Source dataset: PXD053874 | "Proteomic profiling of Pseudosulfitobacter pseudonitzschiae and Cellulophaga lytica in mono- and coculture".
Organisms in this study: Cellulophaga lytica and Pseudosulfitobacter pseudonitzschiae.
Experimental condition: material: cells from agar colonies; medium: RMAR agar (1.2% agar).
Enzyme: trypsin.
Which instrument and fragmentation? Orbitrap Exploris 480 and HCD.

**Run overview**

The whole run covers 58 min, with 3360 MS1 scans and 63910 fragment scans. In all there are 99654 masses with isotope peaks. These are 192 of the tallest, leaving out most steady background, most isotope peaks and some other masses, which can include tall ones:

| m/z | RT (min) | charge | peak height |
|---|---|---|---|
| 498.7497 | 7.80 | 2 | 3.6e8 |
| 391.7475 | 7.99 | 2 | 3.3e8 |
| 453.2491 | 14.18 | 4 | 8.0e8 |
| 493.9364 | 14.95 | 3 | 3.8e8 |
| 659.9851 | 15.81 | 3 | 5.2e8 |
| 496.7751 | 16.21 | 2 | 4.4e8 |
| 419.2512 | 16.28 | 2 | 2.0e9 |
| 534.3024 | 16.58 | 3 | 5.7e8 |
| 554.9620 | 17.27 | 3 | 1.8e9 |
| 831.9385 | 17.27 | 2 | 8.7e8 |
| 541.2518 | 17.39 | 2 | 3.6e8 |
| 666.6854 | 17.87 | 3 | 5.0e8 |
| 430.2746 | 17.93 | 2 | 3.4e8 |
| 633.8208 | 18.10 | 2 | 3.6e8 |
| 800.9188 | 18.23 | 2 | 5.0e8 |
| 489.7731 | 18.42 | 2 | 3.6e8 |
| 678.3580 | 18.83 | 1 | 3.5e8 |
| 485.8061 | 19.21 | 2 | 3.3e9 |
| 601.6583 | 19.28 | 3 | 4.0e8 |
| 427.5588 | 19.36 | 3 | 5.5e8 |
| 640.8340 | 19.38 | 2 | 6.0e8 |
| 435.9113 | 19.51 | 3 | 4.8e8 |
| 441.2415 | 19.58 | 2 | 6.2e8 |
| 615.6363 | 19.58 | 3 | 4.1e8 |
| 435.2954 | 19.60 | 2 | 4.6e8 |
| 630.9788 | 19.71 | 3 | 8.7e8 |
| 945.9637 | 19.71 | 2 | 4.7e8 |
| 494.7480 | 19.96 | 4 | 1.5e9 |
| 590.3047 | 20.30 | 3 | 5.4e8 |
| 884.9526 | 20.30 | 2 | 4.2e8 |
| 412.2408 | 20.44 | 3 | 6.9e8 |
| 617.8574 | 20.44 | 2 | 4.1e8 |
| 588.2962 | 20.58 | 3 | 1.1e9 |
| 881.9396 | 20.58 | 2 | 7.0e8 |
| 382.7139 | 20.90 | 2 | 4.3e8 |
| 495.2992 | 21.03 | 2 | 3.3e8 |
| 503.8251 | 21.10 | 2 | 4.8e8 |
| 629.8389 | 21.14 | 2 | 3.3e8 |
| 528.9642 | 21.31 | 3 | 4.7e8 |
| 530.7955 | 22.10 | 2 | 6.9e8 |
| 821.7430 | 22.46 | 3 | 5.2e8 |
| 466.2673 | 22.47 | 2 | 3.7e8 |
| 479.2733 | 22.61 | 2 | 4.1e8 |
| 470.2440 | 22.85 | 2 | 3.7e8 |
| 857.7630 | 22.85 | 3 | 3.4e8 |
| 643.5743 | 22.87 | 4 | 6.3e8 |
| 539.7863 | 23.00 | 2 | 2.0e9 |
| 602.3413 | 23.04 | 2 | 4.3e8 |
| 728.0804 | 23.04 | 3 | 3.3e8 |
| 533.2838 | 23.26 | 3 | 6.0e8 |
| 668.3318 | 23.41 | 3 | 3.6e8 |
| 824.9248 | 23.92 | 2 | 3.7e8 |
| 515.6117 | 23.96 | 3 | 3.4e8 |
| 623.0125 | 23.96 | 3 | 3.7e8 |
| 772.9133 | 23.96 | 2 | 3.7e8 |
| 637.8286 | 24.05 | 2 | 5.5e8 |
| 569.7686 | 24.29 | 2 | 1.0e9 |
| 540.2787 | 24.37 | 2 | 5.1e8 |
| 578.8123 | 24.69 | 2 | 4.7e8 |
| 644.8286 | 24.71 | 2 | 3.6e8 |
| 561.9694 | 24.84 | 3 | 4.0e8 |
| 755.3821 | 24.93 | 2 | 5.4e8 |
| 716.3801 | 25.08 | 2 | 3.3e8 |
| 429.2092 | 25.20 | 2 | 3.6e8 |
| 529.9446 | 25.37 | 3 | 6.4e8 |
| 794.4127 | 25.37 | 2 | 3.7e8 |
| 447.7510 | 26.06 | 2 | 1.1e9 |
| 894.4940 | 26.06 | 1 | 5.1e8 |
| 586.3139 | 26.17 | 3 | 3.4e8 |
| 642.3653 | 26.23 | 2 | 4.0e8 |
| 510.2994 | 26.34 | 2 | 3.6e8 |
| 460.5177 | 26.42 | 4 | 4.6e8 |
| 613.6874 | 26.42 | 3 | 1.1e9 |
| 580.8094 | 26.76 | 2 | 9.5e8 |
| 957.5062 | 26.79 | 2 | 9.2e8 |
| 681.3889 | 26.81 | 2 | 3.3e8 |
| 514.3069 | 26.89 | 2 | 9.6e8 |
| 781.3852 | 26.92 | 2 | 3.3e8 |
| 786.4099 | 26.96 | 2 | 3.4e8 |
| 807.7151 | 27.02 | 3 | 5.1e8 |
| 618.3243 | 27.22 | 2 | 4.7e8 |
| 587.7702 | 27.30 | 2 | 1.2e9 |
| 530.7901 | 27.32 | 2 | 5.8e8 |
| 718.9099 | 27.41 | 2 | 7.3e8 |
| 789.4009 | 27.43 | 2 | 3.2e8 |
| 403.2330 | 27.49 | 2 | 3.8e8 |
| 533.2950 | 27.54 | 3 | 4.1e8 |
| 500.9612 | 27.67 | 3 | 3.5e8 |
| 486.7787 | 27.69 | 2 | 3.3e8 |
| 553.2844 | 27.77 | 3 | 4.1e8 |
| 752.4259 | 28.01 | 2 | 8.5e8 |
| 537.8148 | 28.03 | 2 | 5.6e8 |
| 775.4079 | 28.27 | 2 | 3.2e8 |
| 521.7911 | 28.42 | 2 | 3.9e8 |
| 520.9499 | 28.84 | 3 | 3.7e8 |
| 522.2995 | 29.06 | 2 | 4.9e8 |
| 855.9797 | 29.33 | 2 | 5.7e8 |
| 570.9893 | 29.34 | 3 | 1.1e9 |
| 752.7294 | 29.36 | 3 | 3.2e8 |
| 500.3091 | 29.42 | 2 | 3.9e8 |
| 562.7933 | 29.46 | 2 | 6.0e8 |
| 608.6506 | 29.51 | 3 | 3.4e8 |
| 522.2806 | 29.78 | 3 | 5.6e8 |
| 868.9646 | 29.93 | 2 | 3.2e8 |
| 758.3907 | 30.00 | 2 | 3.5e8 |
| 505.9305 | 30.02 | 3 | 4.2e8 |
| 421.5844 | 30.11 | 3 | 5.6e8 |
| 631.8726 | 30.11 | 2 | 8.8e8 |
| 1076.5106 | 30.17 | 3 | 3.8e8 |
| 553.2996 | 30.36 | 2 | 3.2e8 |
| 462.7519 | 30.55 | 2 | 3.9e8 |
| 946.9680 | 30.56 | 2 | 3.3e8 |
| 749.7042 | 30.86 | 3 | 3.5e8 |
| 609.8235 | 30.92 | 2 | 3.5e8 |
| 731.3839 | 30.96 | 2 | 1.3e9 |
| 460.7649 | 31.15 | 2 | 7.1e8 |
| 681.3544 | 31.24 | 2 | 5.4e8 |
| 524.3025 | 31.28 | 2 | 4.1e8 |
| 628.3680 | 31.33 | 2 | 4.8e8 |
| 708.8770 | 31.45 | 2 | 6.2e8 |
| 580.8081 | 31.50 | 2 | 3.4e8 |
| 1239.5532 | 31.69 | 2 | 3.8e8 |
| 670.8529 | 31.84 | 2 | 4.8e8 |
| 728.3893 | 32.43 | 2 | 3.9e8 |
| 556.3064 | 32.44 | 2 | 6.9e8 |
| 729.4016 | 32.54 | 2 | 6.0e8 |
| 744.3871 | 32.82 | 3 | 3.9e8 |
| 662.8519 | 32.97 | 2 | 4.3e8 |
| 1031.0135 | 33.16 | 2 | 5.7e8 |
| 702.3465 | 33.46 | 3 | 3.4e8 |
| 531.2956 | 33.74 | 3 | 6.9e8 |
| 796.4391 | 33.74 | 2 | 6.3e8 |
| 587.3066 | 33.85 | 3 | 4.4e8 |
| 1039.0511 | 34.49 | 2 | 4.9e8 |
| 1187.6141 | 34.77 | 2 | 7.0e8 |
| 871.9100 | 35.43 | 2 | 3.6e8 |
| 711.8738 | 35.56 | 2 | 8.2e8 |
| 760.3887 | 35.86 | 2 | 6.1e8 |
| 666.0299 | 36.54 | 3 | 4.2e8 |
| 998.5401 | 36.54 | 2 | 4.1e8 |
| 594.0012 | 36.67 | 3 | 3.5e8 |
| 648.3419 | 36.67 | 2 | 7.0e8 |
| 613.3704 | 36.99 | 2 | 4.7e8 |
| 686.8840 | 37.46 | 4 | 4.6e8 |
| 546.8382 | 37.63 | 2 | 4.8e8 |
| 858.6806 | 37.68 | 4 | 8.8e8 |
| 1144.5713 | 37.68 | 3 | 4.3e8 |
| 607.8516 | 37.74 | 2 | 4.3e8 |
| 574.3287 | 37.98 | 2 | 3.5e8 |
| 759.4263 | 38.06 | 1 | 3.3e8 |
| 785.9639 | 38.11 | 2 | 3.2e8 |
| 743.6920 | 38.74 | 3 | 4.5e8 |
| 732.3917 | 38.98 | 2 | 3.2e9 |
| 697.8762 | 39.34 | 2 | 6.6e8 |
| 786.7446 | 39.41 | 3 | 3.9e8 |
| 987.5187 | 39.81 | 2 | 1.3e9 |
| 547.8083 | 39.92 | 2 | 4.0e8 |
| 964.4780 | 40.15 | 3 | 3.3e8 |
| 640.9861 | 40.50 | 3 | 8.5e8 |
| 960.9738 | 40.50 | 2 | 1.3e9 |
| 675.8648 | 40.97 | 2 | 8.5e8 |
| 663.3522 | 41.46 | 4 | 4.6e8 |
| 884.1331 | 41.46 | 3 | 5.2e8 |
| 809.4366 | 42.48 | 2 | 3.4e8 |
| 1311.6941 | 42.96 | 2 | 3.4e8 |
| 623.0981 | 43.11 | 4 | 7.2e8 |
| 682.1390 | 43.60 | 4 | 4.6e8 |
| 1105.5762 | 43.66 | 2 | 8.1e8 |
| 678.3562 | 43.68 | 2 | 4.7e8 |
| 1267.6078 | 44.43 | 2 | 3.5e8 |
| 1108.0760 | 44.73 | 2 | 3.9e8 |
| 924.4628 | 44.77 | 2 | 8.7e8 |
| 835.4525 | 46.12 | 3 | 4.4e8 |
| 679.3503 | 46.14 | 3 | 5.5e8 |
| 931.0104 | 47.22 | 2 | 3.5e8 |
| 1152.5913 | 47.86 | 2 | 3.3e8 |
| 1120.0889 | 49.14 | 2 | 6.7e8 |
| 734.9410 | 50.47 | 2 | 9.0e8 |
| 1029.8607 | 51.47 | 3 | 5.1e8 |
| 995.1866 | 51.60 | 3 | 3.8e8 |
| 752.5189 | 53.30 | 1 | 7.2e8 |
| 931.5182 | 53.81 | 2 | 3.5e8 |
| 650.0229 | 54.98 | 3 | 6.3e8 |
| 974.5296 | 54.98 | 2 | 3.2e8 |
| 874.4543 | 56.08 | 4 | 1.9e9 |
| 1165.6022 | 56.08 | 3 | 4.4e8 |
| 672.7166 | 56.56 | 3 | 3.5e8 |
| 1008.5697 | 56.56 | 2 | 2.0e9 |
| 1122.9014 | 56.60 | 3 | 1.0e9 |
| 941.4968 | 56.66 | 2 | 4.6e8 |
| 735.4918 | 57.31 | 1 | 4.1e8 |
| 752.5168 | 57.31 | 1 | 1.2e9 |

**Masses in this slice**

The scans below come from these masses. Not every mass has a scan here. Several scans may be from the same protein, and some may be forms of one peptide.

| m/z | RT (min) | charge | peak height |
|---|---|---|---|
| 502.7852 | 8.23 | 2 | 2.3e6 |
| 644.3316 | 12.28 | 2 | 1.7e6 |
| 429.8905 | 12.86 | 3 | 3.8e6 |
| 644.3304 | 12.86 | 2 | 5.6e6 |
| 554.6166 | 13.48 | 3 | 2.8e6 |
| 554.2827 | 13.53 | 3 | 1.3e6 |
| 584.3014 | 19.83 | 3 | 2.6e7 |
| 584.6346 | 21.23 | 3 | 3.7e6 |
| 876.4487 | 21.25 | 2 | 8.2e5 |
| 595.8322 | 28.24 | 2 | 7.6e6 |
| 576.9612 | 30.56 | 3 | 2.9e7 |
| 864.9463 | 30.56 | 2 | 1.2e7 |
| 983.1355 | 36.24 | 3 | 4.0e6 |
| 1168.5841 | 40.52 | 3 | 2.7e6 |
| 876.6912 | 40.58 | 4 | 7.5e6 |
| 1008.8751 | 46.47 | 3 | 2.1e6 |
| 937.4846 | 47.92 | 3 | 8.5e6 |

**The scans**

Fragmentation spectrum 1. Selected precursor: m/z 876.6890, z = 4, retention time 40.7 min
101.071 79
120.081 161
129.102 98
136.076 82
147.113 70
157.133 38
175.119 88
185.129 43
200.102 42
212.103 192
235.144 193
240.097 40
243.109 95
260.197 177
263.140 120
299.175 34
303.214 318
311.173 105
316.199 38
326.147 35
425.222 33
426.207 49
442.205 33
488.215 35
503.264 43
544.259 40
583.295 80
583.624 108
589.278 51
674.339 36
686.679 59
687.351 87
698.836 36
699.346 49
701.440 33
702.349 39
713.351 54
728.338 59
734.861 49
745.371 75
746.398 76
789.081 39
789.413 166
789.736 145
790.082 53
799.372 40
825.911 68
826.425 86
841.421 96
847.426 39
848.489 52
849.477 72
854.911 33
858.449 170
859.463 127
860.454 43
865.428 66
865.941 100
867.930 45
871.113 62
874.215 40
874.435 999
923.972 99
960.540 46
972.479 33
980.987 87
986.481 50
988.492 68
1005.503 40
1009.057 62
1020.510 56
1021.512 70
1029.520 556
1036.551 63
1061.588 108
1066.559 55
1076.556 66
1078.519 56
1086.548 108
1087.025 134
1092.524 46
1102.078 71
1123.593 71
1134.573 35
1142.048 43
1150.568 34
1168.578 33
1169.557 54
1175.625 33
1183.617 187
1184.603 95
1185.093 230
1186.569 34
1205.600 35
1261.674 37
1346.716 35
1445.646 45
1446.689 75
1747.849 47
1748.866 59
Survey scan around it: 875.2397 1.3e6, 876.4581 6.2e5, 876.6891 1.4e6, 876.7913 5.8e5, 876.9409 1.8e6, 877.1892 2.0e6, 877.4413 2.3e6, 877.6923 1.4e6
Peptide matches:
1. LANQGFNIFAQQNPNVPGGFEHSGMFALVDKR: 0.99
Annotated peaks: 101.071 (Q immonium), 120.081 (F immonium), 157.133 (a2), 175.119 (y1), 185.129 (b2), 200.102 (int AQ), 212.103 (int NP), 243.109 (int NQ), 299.175 (b3), 303.214 (y2), 311.173 (int PNV), 326.147 (int NPN), 442.205 (int AQQN), 488.215 (int PGGFE), 583.295 (y16 3+), 583.624 (y16 3+ iso1), 686.679 (y19 3+), 701.440 (y6), 728.338 (b7-NH3), 745.371 (b7), 825.911 (y15 2+), 841.421 (b8-NH3), 848.489 (y7), 858.449 (b8), 865.428 (y16-H2O 2+), 874.435 (y16 2+), 923.972 (y17 2+), 972.479 (y18-NH3 2+), 980.987 (y18 2+), 988.492 (b9-NH3), 1005.503 (b9), 1020.510 (y19-H2O 2+), 1029.520 (y19 2+), 1036.551 (y9), 1076.556 (b10), 1086.548 (y20 2+), 1123.593 (y10), 1142.048 (y21-NH3 2+), 1150.568 (y21 2+), 1168.578 (precursor 3+), 1205.600 (y22-H2O 2+), 1446.689 (b13), 1747.849 (y16), 1748.866 (y16 iso1)

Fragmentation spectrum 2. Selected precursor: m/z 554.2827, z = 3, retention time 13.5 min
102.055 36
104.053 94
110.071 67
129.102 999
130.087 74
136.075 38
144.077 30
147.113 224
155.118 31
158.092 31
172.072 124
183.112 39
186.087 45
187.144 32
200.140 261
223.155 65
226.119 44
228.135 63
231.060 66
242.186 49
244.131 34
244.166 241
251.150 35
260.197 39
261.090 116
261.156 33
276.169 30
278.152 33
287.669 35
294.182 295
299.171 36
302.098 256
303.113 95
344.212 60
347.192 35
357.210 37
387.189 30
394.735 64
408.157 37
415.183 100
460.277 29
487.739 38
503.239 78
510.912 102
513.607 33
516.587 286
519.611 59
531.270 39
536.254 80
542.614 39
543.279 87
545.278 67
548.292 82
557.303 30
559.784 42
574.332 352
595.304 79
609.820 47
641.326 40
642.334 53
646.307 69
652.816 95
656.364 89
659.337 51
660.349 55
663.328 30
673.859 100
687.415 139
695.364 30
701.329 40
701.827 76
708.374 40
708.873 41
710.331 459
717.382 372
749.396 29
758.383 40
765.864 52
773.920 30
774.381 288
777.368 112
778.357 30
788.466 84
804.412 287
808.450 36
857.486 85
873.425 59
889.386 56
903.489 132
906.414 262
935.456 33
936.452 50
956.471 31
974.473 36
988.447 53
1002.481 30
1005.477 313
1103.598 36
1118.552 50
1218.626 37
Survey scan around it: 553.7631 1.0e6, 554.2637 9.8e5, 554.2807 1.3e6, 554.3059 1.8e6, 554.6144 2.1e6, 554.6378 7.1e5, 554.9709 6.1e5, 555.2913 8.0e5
Peptide matches:
1. IKDDAIVENDRMNK: 0.99
Annotated peaks: 102.055 (E immonium), 104.053 (M immonium), 129.102 (y1-H2O), 130.087 (y1-NH3), 147.113 (y1), 242.186 (b2), 244.131 (y2-NH3), 261.156 (y2), 302.098 (int DDA), 357.210 (b3), 415.183 (int DDAI), 503.239 (y8 2+), 516.587 (y13 3+), 531.270 (y4-NH3), 543.279 (b5), 548.292 (y4), 559.784 (y9 2+), 595.304 (y10 2+), 646.307 (y5-NH3), 652.816 (y11 2+), 656.364 (b6), 663.328 (y5), 701.329 (y12-H2O 2+), 701.827 (y12-NH3 2+), 710.331 (y12 2+), 765.864 (y13-NH3 2+), 774.381 (y13 2+), 777.368 (y6), 889.386 (y7-NH3), 906.414 (y7), 988.447 (y8-NH3), 1005.477 (y8), 1118.552 (y9)
Apparently also in the isolation window: NLSKDTVDTLGNQKK, charge 3, m/z 554.30; its peaks: 228.135 (b2), 574.332 (y5), 659.337 (b6), 687.415 (y6), 788.466 (y7), 873.425 (b8), 903.489 (y8), 974.473 (b9), 1103.598 (y10), 1218.626 (y11)

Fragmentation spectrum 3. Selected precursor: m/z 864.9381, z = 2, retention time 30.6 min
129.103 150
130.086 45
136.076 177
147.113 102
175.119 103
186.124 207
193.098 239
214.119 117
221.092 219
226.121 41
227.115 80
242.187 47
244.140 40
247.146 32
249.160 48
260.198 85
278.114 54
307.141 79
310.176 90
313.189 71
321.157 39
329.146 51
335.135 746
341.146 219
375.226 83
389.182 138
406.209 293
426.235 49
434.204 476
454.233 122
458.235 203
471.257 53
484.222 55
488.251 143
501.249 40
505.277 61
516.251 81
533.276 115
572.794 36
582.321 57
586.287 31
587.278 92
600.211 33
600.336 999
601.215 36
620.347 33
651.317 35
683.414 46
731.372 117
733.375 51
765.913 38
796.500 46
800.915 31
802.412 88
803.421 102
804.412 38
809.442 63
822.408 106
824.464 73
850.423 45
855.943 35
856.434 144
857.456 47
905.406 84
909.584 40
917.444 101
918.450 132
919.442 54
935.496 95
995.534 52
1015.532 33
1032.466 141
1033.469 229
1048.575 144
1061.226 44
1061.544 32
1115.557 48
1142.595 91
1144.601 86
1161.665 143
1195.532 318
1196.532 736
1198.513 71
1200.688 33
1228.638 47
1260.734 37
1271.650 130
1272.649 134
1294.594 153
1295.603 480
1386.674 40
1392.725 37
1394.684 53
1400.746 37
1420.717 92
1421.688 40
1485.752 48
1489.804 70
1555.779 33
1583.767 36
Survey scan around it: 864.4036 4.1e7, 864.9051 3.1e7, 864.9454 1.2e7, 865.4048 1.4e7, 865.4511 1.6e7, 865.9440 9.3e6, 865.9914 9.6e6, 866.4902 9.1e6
Peptide matches:
1. SRVDEFGNPIIYYR: 0.90
Annotated peaks: 136.076 (Y immonium), 175.119 (y1), 227.115 (b2-NH3), 244.140 (b2), 321.157 (y2-NH3), 458.235 (b4), 484.222 (y3-NH3), 501.249 (y3), 587.278 (b5), 824.464 (y6), 855.943 (precursor-H2O 2+), 856.434 (precursor-NH3 2+), 905.406 (b8), 995.534 (y8), 1115.557 (b10), 1142.595 (y9), 1228.638 (b11), 1271.650 (y10), 1272.649 (y10 iso1), 1386.674 (y11), 1485.752 (y12)
Apparently also in the isolation window: GYNVVYDDAMPQDLK, charge 2, m/z 864.41; its peaks: 147.113 (y1), 221.092 (b2), 260.198 (y2), 335.135 (b3), 375.226 (y3), 434.204 (b4), 533.276 (b5), 600.336 (y5), 731.372 (y6), 802.412 (y7), 917.444 (y8), 1032.466 (y9), 1195.532 (y10), 1294.594 (y11)

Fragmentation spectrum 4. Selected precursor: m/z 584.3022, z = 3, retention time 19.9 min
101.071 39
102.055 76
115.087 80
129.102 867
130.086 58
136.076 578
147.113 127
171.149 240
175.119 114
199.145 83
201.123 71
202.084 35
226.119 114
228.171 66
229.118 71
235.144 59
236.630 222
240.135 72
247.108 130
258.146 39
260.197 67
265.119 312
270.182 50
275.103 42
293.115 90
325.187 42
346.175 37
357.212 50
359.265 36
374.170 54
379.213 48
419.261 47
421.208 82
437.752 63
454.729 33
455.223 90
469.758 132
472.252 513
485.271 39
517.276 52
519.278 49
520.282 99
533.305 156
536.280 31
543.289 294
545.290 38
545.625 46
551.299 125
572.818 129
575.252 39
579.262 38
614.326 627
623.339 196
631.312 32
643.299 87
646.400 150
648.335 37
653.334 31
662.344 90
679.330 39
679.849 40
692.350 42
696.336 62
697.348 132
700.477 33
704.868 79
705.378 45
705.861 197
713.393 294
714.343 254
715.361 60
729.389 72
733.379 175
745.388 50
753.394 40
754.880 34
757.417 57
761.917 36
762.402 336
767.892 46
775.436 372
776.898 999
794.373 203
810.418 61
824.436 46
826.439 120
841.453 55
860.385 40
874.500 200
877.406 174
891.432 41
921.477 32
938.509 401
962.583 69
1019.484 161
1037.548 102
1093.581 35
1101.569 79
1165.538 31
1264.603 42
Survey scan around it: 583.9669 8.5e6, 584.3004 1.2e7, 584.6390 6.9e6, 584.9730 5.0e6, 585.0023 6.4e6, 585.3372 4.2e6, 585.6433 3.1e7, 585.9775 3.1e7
Peptide matches:
1. DNKGDLAYVEINGSKK: 0.90
Annotated peaks: 102.055 (E immonium), 129.102 (y1-H2O), 130.086 (y1-NH3), 136.076 (Y immonium), 147.113 (y1), 202.084 (a2), 258.146 (y5-H2O 2+), 379.213 (y7-H2O 2+), 419.261 (y4), 437.752 (y8 2+), 519.278 (y9 2+), 533.305 (y5), 643.299 (b6), 646.400 (y6), 696.336 (b7-H2O), 714.343 (b7), 757.417 (y7-H2O), 775.436 (y7), 794.373 (b15-NH3 2+), 860.385 (b8-NH3), 874.500 (y8), 877.406 (b8), 1037.548 (y9)
Apparently also in the isolation window: EYVEKYPQVAAPAER, charge 3, m/z 583.97; its peaks: 175.119 (y1), 293.115 (b2), 472.252 (y4), 543.289 (y5), 614.326 (y6), 713.393 (y7), 841.453 (y8), 938.509 (y9), 1101.569 (y10)

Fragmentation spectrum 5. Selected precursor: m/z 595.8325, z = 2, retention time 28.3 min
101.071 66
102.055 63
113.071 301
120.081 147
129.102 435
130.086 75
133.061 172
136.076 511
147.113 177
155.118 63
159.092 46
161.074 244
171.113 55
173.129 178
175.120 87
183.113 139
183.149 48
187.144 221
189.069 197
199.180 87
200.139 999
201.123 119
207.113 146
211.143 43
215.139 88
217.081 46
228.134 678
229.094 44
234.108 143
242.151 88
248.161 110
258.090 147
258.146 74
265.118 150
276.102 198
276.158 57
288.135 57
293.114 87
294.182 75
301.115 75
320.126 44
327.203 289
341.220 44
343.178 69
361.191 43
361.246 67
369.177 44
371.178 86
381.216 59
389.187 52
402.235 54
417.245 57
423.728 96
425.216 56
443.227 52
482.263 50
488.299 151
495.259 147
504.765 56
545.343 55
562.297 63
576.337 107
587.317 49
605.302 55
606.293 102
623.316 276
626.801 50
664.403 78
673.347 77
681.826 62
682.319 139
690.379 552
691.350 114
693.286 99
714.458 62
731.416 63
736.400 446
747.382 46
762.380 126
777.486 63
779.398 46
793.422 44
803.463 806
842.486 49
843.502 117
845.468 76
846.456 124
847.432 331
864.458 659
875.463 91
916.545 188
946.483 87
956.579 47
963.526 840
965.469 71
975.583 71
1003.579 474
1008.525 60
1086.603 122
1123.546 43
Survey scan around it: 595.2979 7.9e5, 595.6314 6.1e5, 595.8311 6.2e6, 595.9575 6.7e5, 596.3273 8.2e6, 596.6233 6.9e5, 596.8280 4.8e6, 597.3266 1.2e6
Peptide matches:
1. NLVQIQNSFK: 0.99
Annotated peaks: 101.071 (Q immonium), 120.081 (F immonium), 129.102 (y1-H2O), 130.086 (y1-NH3), 147.113 (y1), 200.139 (a2), 228.134 (b2), 294.182 (y2), 327.203 (b3), 341.220 (int LVQ), 381.216 (y3), 423.728 (y7-H2O 2+), 443.227 (int IQNS), 482.263 (y8 2+), 495.259 (y4), 587.317 (precursor-NH3 2+), 605.302 (y5-H2O), 606.293 (y5-NH3), 623.316 (y5), 736.400 (y6), 793.422 (b7-NH3), 847.432 (y7-NH3), 864.458 (y7), 963.526 (y8)

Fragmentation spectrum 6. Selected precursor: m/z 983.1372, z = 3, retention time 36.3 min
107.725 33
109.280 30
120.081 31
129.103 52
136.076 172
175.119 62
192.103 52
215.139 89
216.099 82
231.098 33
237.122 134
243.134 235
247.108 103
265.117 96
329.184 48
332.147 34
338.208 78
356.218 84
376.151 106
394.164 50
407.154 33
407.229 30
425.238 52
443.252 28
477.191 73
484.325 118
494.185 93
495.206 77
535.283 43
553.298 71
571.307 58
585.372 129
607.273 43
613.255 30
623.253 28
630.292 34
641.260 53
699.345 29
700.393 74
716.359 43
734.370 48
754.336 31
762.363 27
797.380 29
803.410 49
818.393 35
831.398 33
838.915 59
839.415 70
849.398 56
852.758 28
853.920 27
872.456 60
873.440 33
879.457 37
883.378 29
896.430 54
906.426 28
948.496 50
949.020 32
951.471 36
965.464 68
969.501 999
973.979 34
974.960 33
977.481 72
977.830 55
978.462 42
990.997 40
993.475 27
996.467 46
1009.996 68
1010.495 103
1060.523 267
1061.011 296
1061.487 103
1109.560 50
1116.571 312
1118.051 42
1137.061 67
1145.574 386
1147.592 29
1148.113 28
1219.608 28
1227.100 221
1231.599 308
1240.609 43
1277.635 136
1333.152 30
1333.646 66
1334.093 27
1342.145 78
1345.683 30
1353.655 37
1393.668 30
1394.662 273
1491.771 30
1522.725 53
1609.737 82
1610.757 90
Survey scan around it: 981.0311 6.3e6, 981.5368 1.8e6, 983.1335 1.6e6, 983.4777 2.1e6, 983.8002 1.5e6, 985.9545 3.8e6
Peptide matches:
1. YTETYGITNLDWHLMTGQRDEIYK: 0.90
Annotated peaks: 129.103 (y1-H2O), 136.076 (Y immonium), 237.122 (a2), 247.108 (b2-H2O), 265.117 (b2), 329.184 (int ITN), 332.147 (int TET), 376.151 (b3-H2O), 394.164 (b3), 477.191 (b4-H2O), 495.206 (b4), 535.283 (y4-NH3), 838.915 (y13 2+), 839.415 (y13 2+ iso1), 896.430 (y14 2+), 951.471 (y7), 1009.996 (y16 2+), 1010.495 (y16 2+ iso1), 1060.523 (y17 2+), 1109.560 (y9), 1137.061 (y19-NH3 2+), 1145.574 (y19 2+), 1227.100 (y20 2+), 1240.609 (y10), 1277.635 (y21 2+), 1333.152 (y22-H2O 2+), 1333.646 (y22-NH3 2+), 1342.145 (y22 2+)

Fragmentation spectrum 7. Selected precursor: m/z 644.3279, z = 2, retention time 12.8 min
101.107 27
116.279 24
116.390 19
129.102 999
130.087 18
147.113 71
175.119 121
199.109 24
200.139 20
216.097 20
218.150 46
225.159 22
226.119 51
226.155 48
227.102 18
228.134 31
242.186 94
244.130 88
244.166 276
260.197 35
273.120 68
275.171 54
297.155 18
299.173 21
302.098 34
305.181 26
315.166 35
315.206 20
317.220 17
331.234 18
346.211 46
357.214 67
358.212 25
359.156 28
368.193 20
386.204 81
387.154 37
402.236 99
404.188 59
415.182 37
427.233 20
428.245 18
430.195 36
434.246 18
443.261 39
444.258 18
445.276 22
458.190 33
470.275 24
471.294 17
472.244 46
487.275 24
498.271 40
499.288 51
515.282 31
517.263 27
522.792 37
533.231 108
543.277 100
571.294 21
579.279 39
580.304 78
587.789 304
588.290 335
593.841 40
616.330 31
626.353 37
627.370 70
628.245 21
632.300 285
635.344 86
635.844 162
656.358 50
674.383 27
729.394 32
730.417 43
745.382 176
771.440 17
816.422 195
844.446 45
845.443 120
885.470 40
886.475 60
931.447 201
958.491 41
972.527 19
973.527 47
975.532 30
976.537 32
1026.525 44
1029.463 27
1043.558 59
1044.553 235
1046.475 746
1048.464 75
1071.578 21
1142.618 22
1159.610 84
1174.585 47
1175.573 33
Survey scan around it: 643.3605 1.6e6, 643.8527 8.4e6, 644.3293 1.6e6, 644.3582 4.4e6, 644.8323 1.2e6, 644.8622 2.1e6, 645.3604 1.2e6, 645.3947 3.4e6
Compared with scan 2, the neutral mass is about 373.19 Da lighter. Recurring here: that scan's b2, b3, b5 and b6. Shifted by that mass, divided by the ion's charge: scan 2's y6 to 404.188 (y3 here), y7 to 533.231 (y4 here), y8 to 632.300 (y5 here), y9 to 745.382 (y6 here), y13 2+ to 587.789 (y10 2+ here).
Peptide matches:
1. IKDDAIVENDR: 0.90
Annotated peaks: 101.107 (K immonium), 175.119 (y1), 225.159 (b2-NH3), 242.186 (b2), 273.120 (y2-NH3), 302.098 (int DDA), 357.214 (b3), 359.156 (int KDD), 404.188 (y3), 415.182 (int DDAI), 430.195 (int KDDA), 458.190 (int VEND), 472.244 (b4), 515.282 (a5), 533.231 (y4), 543.277 (b5), 579.279 (y10-NH3 2+), 587.789 (y10 2+), 588.290 (y10 2+ iso1), 632.300 (y5), 656.358 (b6), 745.382 (y6), 816.422 (y7), 931.447 (y8), 1046.475 (y9)

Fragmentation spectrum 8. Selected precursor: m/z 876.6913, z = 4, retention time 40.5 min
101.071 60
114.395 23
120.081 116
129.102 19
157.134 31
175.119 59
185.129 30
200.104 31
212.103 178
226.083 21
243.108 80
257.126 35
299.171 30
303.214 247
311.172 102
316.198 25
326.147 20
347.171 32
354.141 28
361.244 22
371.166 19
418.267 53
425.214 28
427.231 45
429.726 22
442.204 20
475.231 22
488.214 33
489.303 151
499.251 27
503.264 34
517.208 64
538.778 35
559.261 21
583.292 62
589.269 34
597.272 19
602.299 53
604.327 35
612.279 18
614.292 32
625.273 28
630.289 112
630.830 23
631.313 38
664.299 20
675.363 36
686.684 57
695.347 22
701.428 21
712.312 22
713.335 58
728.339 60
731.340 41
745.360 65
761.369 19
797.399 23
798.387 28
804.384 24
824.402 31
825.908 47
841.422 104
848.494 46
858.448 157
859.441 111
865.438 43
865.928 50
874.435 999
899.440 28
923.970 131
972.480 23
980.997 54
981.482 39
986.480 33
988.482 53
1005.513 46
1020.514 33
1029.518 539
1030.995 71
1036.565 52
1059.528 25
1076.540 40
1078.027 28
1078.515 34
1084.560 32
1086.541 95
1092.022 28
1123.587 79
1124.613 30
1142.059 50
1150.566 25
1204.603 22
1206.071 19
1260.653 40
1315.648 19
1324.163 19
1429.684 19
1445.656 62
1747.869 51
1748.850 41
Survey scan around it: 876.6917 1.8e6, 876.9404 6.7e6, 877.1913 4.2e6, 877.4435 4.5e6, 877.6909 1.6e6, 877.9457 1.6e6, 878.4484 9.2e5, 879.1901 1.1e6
Same precursor as scan 1 and at about the same time. Recurring here: that scan's y16 2+, y16 3+, y17 2+, y18 2+, y19 2+, y19 3+, y20 2+ and y21 2+.
Peptide matches:
1. LANQGFNIFAQQNPNVPGGFEHSGMFALVDKR: 0.99
Annotated peaks: 101.071 (Q immonium), 120.081 (F immonium), 157.134 (a2), 175.119 (y1), 185.129 (b2), 200.104 (int AQ), 212.103 (int NP), 243.108 (int NQ), 257.126 (int QQ), 299.171 (b3), 303.214 (y2), 311.172 (int PNV), 326.147 (int NPN), 347.171 (int FAQ), 354.141 (int EHS), 371.166 (int QQN), 425.214 (int NPNV), 427.231 (b4), 442.204 (int AQQN), 475.231 (int FAQQ), 488.214 (int PGGFE), 583.292 (y16 3+), 614.292 (b6-NH3), 625.273 (int PGGFEH), 630.830 (y11 2+), 631.313 (b6), 686.684 (y19 3+), 695.347 (y12 2+), 701.428 (y6), 728.339 (b7-NH3), 745.360 (b7), 797.399 (y14 2+), 825.908 (y15 2+), 841.422 (b8-NH3), 848.494 (y7), 858.448 (b8), 865.438 (y16-H2O 2+), 865.928 (y16-NH3 2+), 874.435 (y16 2+), 923.970 (y17 2+), 972.480 (y18-NH3 2+), 980.997 (y18 2+), 988.482 (b9-NH3), 1005.513 (b9), 1020.514 (y19-H2O 2+), 1029.518 (y19 2+), 1036.565 (y9), 1059.528 (b10-NH3), 1076.540 (b10), 1078.027 (y20-NH3 2+), 1086.541 (y20 2+), 1123.587 (y10), 1142.059 (y21-NH3 2+), 1150.566 (y21 2+), 1204.603 (b11), 1206.071 (y22-NH3 2+), 1260.653 (y11), 1315.648 (b12-NH3), 1429.684 (b13-NH3), 1747.869 (y16)

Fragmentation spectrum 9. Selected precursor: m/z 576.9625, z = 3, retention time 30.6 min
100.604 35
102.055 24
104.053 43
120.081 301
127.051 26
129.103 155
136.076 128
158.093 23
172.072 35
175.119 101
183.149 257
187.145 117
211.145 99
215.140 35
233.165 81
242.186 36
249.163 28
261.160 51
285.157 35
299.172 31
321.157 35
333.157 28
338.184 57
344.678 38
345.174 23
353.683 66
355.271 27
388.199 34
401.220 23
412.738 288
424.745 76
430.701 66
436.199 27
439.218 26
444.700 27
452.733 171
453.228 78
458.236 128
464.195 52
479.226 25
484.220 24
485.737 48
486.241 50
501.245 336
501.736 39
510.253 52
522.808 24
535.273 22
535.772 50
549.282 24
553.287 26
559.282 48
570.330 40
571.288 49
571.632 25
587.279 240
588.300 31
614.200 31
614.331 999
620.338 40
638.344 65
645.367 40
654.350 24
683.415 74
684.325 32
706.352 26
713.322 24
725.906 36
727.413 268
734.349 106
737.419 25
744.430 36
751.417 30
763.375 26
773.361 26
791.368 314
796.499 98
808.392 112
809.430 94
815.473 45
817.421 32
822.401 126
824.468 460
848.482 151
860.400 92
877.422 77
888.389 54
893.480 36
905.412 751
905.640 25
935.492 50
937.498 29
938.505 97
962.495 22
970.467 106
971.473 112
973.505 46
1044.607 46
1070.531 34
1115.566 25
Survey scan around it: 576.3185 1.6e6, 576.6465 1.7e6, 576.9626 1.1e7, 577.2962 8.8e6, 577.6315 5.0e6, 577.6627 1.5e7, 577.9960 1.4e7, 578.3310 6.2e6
Same neutral mass as scan 3, in a different charge state and at about the same time. Recurring here: that scan's b4, b5, b8, y1, y3 and y6.
Peptide matches:
1. SRVDEFGNPIIYYR: 0.99
Annotated peaks: 102.055 (E immonium), 120.081 (F immonium), 136.076 (Y immonium), 158.093 (y1-NH3), 172.072 (int GN), 175.119 (y1), 183.149 (int PI-CO), 211.145 (int PI), 321.157 (y2-NH3), 338.184 (y2), 412.738 (y6 2+), 444.700 (b8-NH3 2+), 458.236 (b4), 484.220 (y3-NH3), 501.245 (y3), 501.736 (b9 2+), 559.282 (a5), 571.288 (precursor-NH3 3+), 587.279 (b5), 614.331 (y4), 706.352 (a6), 727.413 (y5), 734.349 (b6), 763.375 (a7), 773.361 (b7-H2O), 791.368 (b7), 824.468 (y6), 877.422 (a8), 888.389 (b8-NH3), 905.412 (b8), 938.505 (y7)

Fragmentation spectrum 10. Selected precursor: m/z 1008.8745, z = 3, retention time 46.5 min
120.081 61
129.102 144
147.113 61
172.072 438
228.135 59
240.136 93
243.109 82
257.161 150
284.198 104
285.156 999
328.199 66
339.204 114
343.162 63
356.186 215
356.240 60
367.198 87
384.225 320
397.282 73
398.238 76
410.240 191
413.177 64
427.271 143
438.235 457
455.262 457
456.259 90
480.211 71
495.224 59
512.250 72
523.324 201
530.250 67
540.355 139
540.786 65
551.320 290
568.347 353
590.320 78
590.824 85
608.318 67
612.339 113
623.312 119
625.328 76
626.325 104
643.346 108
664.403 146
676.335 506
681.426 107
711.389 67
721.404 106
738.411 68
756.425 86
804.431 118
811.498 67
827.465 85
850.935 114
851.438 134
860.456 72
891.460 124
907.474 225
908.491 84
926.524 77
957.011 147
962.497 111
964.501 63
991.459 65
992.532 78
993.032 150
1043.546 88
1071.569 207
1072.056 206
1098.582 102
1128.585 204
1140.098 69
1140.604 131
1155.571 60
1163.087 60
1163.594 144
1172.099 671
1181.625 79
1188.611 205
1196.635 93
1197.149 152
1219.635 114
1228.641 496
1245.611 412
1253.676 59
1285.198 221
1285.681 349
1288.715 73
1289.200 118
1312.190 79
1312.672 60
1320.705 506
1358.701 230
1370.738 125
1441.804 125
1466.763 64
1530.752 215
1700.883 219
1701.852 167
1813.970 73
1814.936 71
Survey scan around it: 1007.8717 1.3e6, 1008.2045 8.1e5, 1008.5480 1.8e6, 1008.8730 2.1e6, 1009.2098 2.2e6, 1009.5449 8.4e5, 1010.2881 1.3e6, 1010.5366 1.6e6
Peptide matches: none found

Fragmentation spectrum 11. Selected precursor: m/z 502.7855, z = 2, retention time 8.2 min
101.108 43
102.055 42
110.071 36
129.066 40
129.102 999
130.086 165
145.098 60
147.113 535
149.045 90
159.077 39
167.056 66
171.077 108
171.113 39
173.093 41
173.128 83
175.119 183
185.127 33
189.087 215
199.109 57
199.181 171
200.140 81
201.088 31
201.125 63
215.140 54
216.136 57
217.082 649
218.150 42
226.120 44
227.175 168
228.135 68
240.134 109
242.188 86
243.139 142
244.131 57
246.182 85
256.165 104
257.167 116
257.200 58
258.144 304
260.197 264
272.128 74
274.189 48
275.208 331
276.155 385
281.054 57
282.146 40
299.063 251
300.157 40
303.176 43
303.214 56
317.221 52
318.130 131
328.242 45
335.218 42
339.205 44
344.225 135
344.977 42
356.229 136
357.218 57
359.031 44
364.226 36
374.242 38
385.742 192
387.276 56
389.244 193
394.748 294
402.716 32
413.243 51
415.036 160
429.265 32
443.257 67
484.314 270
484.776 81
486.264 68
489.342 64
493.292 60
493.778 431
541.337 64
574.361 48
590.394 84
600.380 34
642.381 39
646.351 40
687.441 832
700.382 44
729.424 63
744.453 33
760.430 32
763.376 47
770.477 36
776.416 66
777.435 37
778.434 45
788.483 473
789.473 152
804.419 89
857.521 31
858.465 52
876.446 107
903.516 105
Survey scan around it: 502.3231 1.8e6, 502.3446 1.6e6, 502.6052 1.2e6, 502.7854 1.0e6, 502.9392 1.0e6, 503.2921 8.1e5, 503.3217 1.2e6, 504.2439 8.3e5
Peptide matches:
1. TDTPTTLKK: 0.99
Annotated peaks: 101.108 (K immonium), 129.102 (y1-H2O), 130.086 (y1-NH3), 147.113 (y1), 189.087 (a2), 217.082 (b2), 257.200 (y2-H2O), 275.208 (y2), 282.146 (int TPT-H2O), 300.157 (int TPT), 318.130 (b3), 335.218 (y6-H2O 2+), 344.225 (y6 2+), 385.742 (y7-H2O 2+), 394.748 (y7 2+), 413.243 (int PTTL), 443.257 (y8-H2O 2+), 489.342 (y4), 493.778 (precursor-H2O 2+), 541.337 (int PTTLK), 590.394 (y5), 687.441 (y6), 770.477 (y7-H2O), 788.483 (y7), 858.465 (b8), 903.516 (y8)

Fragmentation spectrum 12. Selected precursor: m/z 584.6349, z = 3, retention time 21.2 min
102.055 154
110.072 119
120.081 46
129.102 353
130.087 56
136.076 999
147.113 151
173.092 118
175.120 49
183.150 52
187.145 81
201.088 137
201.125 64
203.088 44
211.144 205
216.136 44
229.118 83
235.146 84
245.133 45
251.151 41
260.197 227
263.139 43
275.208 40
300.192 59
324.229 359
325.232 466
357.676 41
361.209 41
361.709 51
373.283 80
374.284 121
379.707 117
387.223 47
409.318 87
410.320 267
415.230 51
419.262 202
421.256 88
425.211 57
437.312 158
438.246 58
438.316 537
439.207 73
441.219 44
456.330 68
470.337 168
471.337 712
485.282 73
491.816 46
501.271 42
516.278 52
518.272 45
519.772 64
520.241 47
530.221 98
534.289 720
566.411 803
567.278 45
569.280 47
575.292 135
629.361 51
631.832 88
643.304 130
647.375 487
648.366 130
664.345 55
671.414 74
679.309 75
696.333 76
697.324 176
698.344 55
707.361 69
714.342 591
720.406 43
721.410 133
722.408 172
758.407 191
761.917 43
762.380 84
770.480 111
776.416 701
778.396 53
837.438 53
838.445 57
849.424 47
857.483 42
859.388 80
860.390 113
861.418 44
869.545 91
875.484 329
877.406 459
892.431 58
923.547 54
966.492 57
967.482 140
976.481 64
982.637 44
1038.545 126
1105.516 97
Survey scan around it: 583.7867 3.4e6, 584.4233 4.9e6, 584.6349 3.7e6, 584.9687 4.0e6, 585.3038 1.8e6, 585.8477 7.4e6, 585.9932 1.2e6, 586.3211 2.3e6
Against scan 4, the neutral mass is about 1.00 Da heavier. Recurring here: scan 4's b6, b7, b8, y1 and y4. Moved by the same mass, divided by the ion's charge: that scan's y5 to 534.289, y7 to 776.416, y8 to 875.484, y8 2+ to 438.246, y9 to 1038.545.
Peptide matches:
1. DNKGDLAYVEIN[Deamidated]GSKK: 0.99
Annotated peaks: 102.055 (E immonium), 129.102 (y1-H2O), 130.087 (y1-NH3), 136.076 (Y immonium), 147.113 (y1), 201.125 (int DL-CO), 216.136 (int SK), 229.118 (int DL), 235.146 (int YV-CO), 263.139 (int YV), 275.208 (y2), 357.676 (b7 2+), 379.707 (y7-H2O 2+), 419.262 (y4), 438.246 (y8 2+), 439.207 (b8 2+), 516.278 (y5-H2O), 519.772 (y9 2+), 530.221 (b5), 534.289 (y5), 629.361 (y6-H2O), 643.304 (b6), 647.375 (y6), 696.333 (b7-H2O), 714.342 (b7), 758.407 (y7-H2O), 761.917 (y14 2+), 776.416 (y7), 859.388 (b8-H2O), 875.484 (y8), 877.406 (b8), 976.481 (b9), 1038.545 (y9), 1105.516 (b10)

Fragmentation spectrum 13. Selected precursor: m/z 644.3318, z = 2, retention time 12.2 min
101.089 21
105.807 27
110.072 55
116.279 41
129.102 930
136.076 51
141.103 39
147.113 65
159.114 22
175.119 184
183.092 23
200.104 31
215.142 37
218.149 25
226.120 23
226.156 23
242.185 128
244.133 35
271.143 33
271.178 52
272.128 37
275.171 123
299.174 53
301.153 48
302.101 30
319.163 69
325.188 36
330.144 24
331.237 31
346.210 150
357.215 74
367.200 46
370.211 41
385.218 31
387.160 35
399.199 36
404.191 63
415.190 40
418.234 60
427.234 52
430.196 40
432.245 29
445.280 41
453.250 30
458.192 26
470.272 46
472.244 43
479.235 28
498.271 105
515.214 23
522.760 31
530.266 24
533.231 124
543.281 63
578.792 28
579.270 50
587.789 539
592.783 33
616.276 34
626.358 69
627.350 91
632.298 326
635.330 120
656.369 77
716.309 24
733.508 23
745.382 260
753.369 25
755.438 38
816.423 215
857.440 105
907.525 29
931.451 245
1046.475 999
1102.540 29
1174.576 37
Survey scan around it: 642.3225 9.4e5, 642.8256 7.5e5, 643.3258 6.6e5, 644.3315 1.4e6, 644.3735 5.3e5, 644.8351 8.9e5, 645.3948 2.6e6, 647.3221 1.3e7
The same precursor as scan 7. Shared peaks include scan 7's y3, y4, y5, y6, y7, y8, y9 and y10 2+.
Peptide matches:
1. IKDDAIVENDR: 0.99
Annotated peaks: 175.119 (y1), 242.185 (b2), 302.101 (int DDA), 357.215 (b3), 387.160 (y3-NH3), 404.191 (y3), 430.196 (int KDDA), 458.192 (int VEND), 472.244 (b4), 515.214 (y4-H2O), 533.231 (y4), 543.281 (b5), 578.792 (y10-H2O 2+), 579.270 (y10-NH3 2+), 587.789 (y10 2+), 632.298 (y5), 635.330 (precursor-H2O 2+), 656.369 (b6), 745.382 (y6), 755.438 (b7), 816.423 (y7), 931.451 (y8), 1046.475 (y9), 1174.576 (y10)

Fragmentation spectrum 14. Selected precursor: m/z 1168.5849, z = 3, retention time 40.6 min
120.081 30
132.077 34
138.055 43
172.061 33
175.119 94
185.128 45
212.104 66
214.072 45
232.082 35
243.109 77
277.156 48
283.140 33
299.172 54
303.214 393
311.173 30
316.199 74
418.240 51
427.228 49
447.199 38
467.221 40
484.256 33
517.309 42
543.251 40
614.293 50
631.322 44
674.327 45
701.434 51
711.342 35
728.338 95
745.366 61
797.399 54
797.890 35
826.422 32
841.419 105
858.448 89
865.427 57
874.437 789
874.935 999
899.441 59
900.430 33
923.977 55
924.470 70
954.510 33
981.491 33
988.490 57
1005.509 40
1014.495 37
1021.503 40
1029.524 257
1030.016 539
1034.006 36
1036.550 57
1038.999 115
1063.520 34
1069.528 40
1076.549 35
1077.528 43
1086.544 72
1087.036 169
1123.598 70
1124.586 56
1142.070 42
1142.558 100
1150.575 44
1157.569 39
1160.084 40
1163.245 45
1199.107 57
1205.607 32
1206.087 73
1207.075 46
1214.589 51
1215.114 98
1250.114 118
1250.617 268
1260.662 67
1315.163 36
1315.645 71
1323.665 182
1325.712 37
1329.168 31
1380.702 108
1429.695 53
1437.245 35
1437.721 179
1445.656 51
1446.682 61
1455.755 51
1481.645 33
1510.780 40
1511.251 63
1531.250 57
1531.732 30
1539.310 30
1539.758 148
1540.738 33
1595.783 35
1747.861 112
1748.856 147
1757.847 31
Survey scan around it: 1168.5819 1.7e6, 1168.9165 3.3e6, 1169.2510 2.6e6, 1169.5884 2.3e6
The same neutral mass as scan 8, at another charge and at about the same time. Recurring here: scan 8's y11, y14 2+, y16, y16 2+, y17 2+, y19 2+, y20 2+ and y21 2+.
Peptide matches:
1. LANQGFNIFAQQNPNVPGGFEHSGMFALVDKR: 0.99
Annotated peaks: 120.081 (F immonium), 175.119 (y1), 185.128 (b2), 212.104 (int NP), 243.109 (int NQ), 299.172 (b3), 303.214 (y2), 311.173 (int PNV), 418.240 (y3), 427.228 (b4), 447.199 (int NQGF), 467.221 (b5-NH3), 484.256 (b5), 517.309 (y4), 614.293 (b6-NH3), 631.322 (b6), 701.434 (y6), 728.338 (b7-NH3), 745.366 (b7), 797.399 (y14 2+), 841.419 (b8-NH3), 858.448 (b8), 865.427 (y16-H2O 2+), 874.437 (y16 2+), 874.935 (y16 2+ iso1), 923.977 (y17 2+), 988.490 (b9-NH3), 1005.509 (b9), 1029.524 (y19 2+), 1036.550 (y9), 1076.549 (b10), 1077.528 (y20-H2O 2+), 1086.544 (y20 2+), 1087.036 (y20 2+ iso1), 1123.598 (y10), 1142.070 (y21-NH3 2+), 1150.575 (y21 2+), 1205.607 (y22-H2O 2+), 1206.087 (y22-NH3 2+), 1214.589 (y22 2+), 1250.114 (y23 2+), 1250.617 (y23 2+ iso1), 1260.662 (y11), 1315.645 (b12-NH3), 1323.665 (y24 2+), 1429.695 (b13-NH3), 1747.861 (y16), 1748.856 (y16 iso1)

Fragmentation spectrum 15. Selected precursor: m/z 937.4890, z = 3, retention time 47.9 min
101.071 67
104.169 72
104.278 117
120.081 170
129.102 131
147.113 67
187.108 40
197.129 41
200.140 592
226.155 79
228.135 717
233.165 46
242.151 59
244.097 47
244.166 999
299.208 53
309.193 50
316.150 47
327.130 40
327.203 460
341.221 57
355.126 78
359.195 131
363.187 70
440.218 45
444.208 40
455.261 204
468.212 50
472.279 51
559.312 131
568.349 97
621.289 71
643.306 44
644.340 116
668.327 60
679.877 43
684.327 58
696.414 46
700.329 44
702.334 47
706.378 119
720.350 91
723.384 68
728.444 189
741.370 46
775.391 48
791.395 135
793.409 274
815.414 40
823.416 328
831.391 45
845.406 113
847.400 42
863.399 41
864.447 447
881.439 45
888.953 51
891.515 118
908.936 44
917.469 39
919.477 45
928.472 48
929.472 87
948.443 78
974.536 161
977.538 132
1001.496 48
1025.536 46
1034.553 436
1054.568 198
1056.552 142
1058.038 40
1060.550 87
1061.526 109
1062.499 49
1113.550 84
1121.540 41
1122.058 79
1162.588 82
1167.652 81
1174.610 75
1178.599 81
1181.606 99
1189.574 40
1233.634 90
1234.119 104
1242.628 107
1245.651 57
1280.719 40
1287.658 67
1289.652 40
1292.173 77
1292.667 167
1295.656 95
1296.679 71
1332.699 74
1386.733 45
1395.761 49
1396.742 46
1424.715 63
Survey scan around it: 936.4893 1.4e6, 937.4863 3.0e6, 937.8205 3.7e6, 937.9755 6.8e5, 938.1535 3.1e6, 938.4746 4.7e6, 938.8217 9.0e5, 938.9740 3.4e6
Relative to scan 5, the neutral mass is about 1619.79 Da heavier. Recurring here: that scan's b2, b3 and y1. Moved by the same mass, divided by the ion's charge: that scan's y8 2+ to 1292.173 (y23 2+ here).
Peptide matches:
1. NLVQIQNSFKDVENFGIASFSIDPK: 0.99
Annotated peaks: 101.071 (Q immonium), 120.081 (F immonium), 129.102 (y1-H2O), 147.113 (y1), 200.140 (a2), 226.155 (y2-H2O), 228.135 (b2), 242.151 (int QI), 244.166 (y2), 299.208 (a3), 309.193 (b3-H2O), 316.150 (int SID), 327.203 (b3), 341.221 (int LVQ), 359.195 (y3), 455.261 (b4), 472.279 (y4), 559.312 (y5), 568.349 (b5), 644.340 (b11 2+), 696.414 (b6), 706.378 (y6), 775.391 (y7-H2O), 793.409 (y7), 815.414 (b14 2+), 864.447 (y8), 888.953 (b15 2+), 908.936 (b16-NH3 2+), 917.469 (b16 2+), 977.538 (y9), 1034.553 (y10), 1058.038 (y19 2+), 1113.550 (y20-NH3 2+), 1122.058 (y20 2+), 1178.599 (y21 2+), 1181.606 (y11), 1233.634 (y22-H2O 2+), 1234.119 (y22-NH3 2+), 1242.628 (y22 2+), 1287.658 (b11), 1292.173 (y23 2+), 1292.667 (y23 2+ iso1), 1295.656 (y12), 1386.733 (b12), 1424.715 (y13)

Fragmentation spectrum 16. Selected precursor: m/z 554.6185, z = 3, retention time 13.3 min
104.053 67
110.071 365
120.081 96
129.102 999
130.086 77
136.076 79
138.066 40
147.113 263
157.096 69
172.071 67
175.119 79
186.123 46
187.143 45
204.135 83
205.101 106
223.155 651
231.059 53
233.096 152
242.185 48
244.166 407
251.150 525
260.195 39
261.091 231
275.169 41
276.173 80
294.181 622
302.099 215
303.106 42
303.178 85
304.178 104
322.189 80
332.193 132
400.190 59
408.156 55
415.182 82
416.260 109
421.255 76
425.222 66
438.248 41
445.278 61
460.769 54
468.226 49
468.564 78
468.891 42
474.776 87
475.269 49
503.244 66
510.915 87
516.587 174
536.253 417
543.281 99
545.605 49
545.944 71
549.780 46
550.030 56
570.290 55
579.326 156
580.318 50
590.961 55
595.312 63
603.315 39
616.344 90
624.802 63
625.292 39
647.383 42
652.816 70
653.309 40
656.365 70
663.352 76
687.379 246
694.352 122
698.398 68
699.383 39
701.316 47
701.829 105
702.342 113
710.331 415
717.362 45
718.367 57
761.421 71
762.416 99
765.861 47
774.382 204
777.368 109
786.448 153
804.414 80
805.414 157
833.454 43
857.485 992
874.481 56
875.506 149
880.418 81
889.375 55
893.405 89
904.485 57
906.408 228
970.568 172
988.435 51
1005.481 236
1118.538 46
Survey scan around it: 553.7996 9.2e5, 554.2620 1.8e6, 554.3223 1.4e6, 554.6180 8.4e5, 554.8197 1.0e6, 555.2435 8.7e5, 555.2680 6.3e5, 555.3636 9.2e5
Peptide matches:
1. IKDDAIVENDRMNK isolated at M+1: 0.99
Annotated peaks: 104.053 (M immonium), 129.102 (y1-H2O), 130.086 (y1-NH3), 147.113 (y1), 242.185 (b2), 503.244 (y8 2+), 516.587 (y13 3+), 543.281 (b5), 595.312 (y10 2+), 652.816 (y11 2+), 656.365 (b6), 701.316 (y12-H2O 2+), 701.829 (y12-NH3 2+), 710.331 (y12 2+), 765.861 (y13-NH3 2+), 774.382 (y13 2+), 777.368 (y6), 889.375 (y7-NH3), 906.408 (y7), 988.435 (y8-NH3), 1005.481 (y8)

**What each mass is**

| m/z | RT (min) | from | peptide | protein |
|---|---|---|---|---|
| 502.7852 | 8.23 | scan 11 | TDTPTTLKK | Electron transport protein SCO1/SenC (F0RCL3) |
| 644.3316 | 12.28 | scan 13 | IKDDAIVENDR | Electron transport protein SCO1/SenC (F0RCL3) |
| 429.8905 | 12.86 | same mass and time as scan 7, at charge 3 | IKDDAIVENDR | Electron transport protein SCO1/SenC (F0RCL3) |
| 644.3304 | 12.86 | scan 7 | IKDDAIVENDR | Electron transport protein SCO1/SenC (F0RCL3) |
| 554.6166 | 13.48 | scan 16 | IKDDAIVENDRMNK isolated at M+1 | Electron transport protein SCO1/SenC (F0RCL3) |
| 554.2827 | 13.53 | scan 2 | IKDDAIVENDRMNK | Electron transport protein SCO1/SenC (F0RCL3) |
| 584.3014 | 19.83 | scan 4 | DNKGDLAYVEINGSKK | Electron transport protein SCO1/SenC (F0RCL3) |
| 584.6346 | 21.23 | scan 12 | DNKGDLAYVEIN[Deamidated]GSKK | Electron transport protein SCO1/SenC (F0RCL3) |
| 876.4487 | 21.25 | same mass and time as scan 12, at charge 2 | DNKGDLAYVEIN[Deamidated]GSKK | Electron transport protein SCO1/SenC (F0RCL3) |
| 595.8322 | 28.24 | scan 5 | NLVQIQNSFK | Electron transport protein SCO1/SenC (F0RCL3) |
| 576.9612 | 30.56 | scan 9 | SRVDEFGNPIIYYR | Electron transport protein SCO1/SenC (F0RCL3) |
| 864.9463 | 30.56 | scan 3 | SRVDEFGNPIIYYR | Electron transport protein SCO1/SenC (F0RCL3) |
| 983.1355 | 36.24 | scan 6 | YTETYGITNLDWHLMTGQRDEIYK | Electron transport protein SCO1/SenC (F0RCL3) |
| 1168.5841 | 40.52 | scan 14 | LANQGFNIFAQQNPNVPGGFEHSGMFALVDKR | Electron transport protein SCO1/SenC (F0RCL3) |
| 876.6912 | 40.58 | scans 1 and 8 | LANQGFNIFAQQNPNVPGGFEHSGMFALVDKR | Electron transport protein SCO1/SenC (F0RCL3) |
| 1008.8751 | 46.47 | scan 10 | not assigned | - |
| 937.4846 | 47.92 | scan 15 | NLVQIQNSFKDVENFGIASFSIDPK | Electron transport protein SCO1/SenC (F0RCL3) |

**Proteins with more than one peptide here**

- Scans 1, 2, 3, 4, 5, 6, 7, 8, 9, 11, 12, 13, 14, 15 and 16: 9 peptides of Electron transport protein SCO1/SenC (Celly_1887, F0RCL3). These scans cover residues 30-43, 45-60, 104-193 and 198-211 of its 242 residues.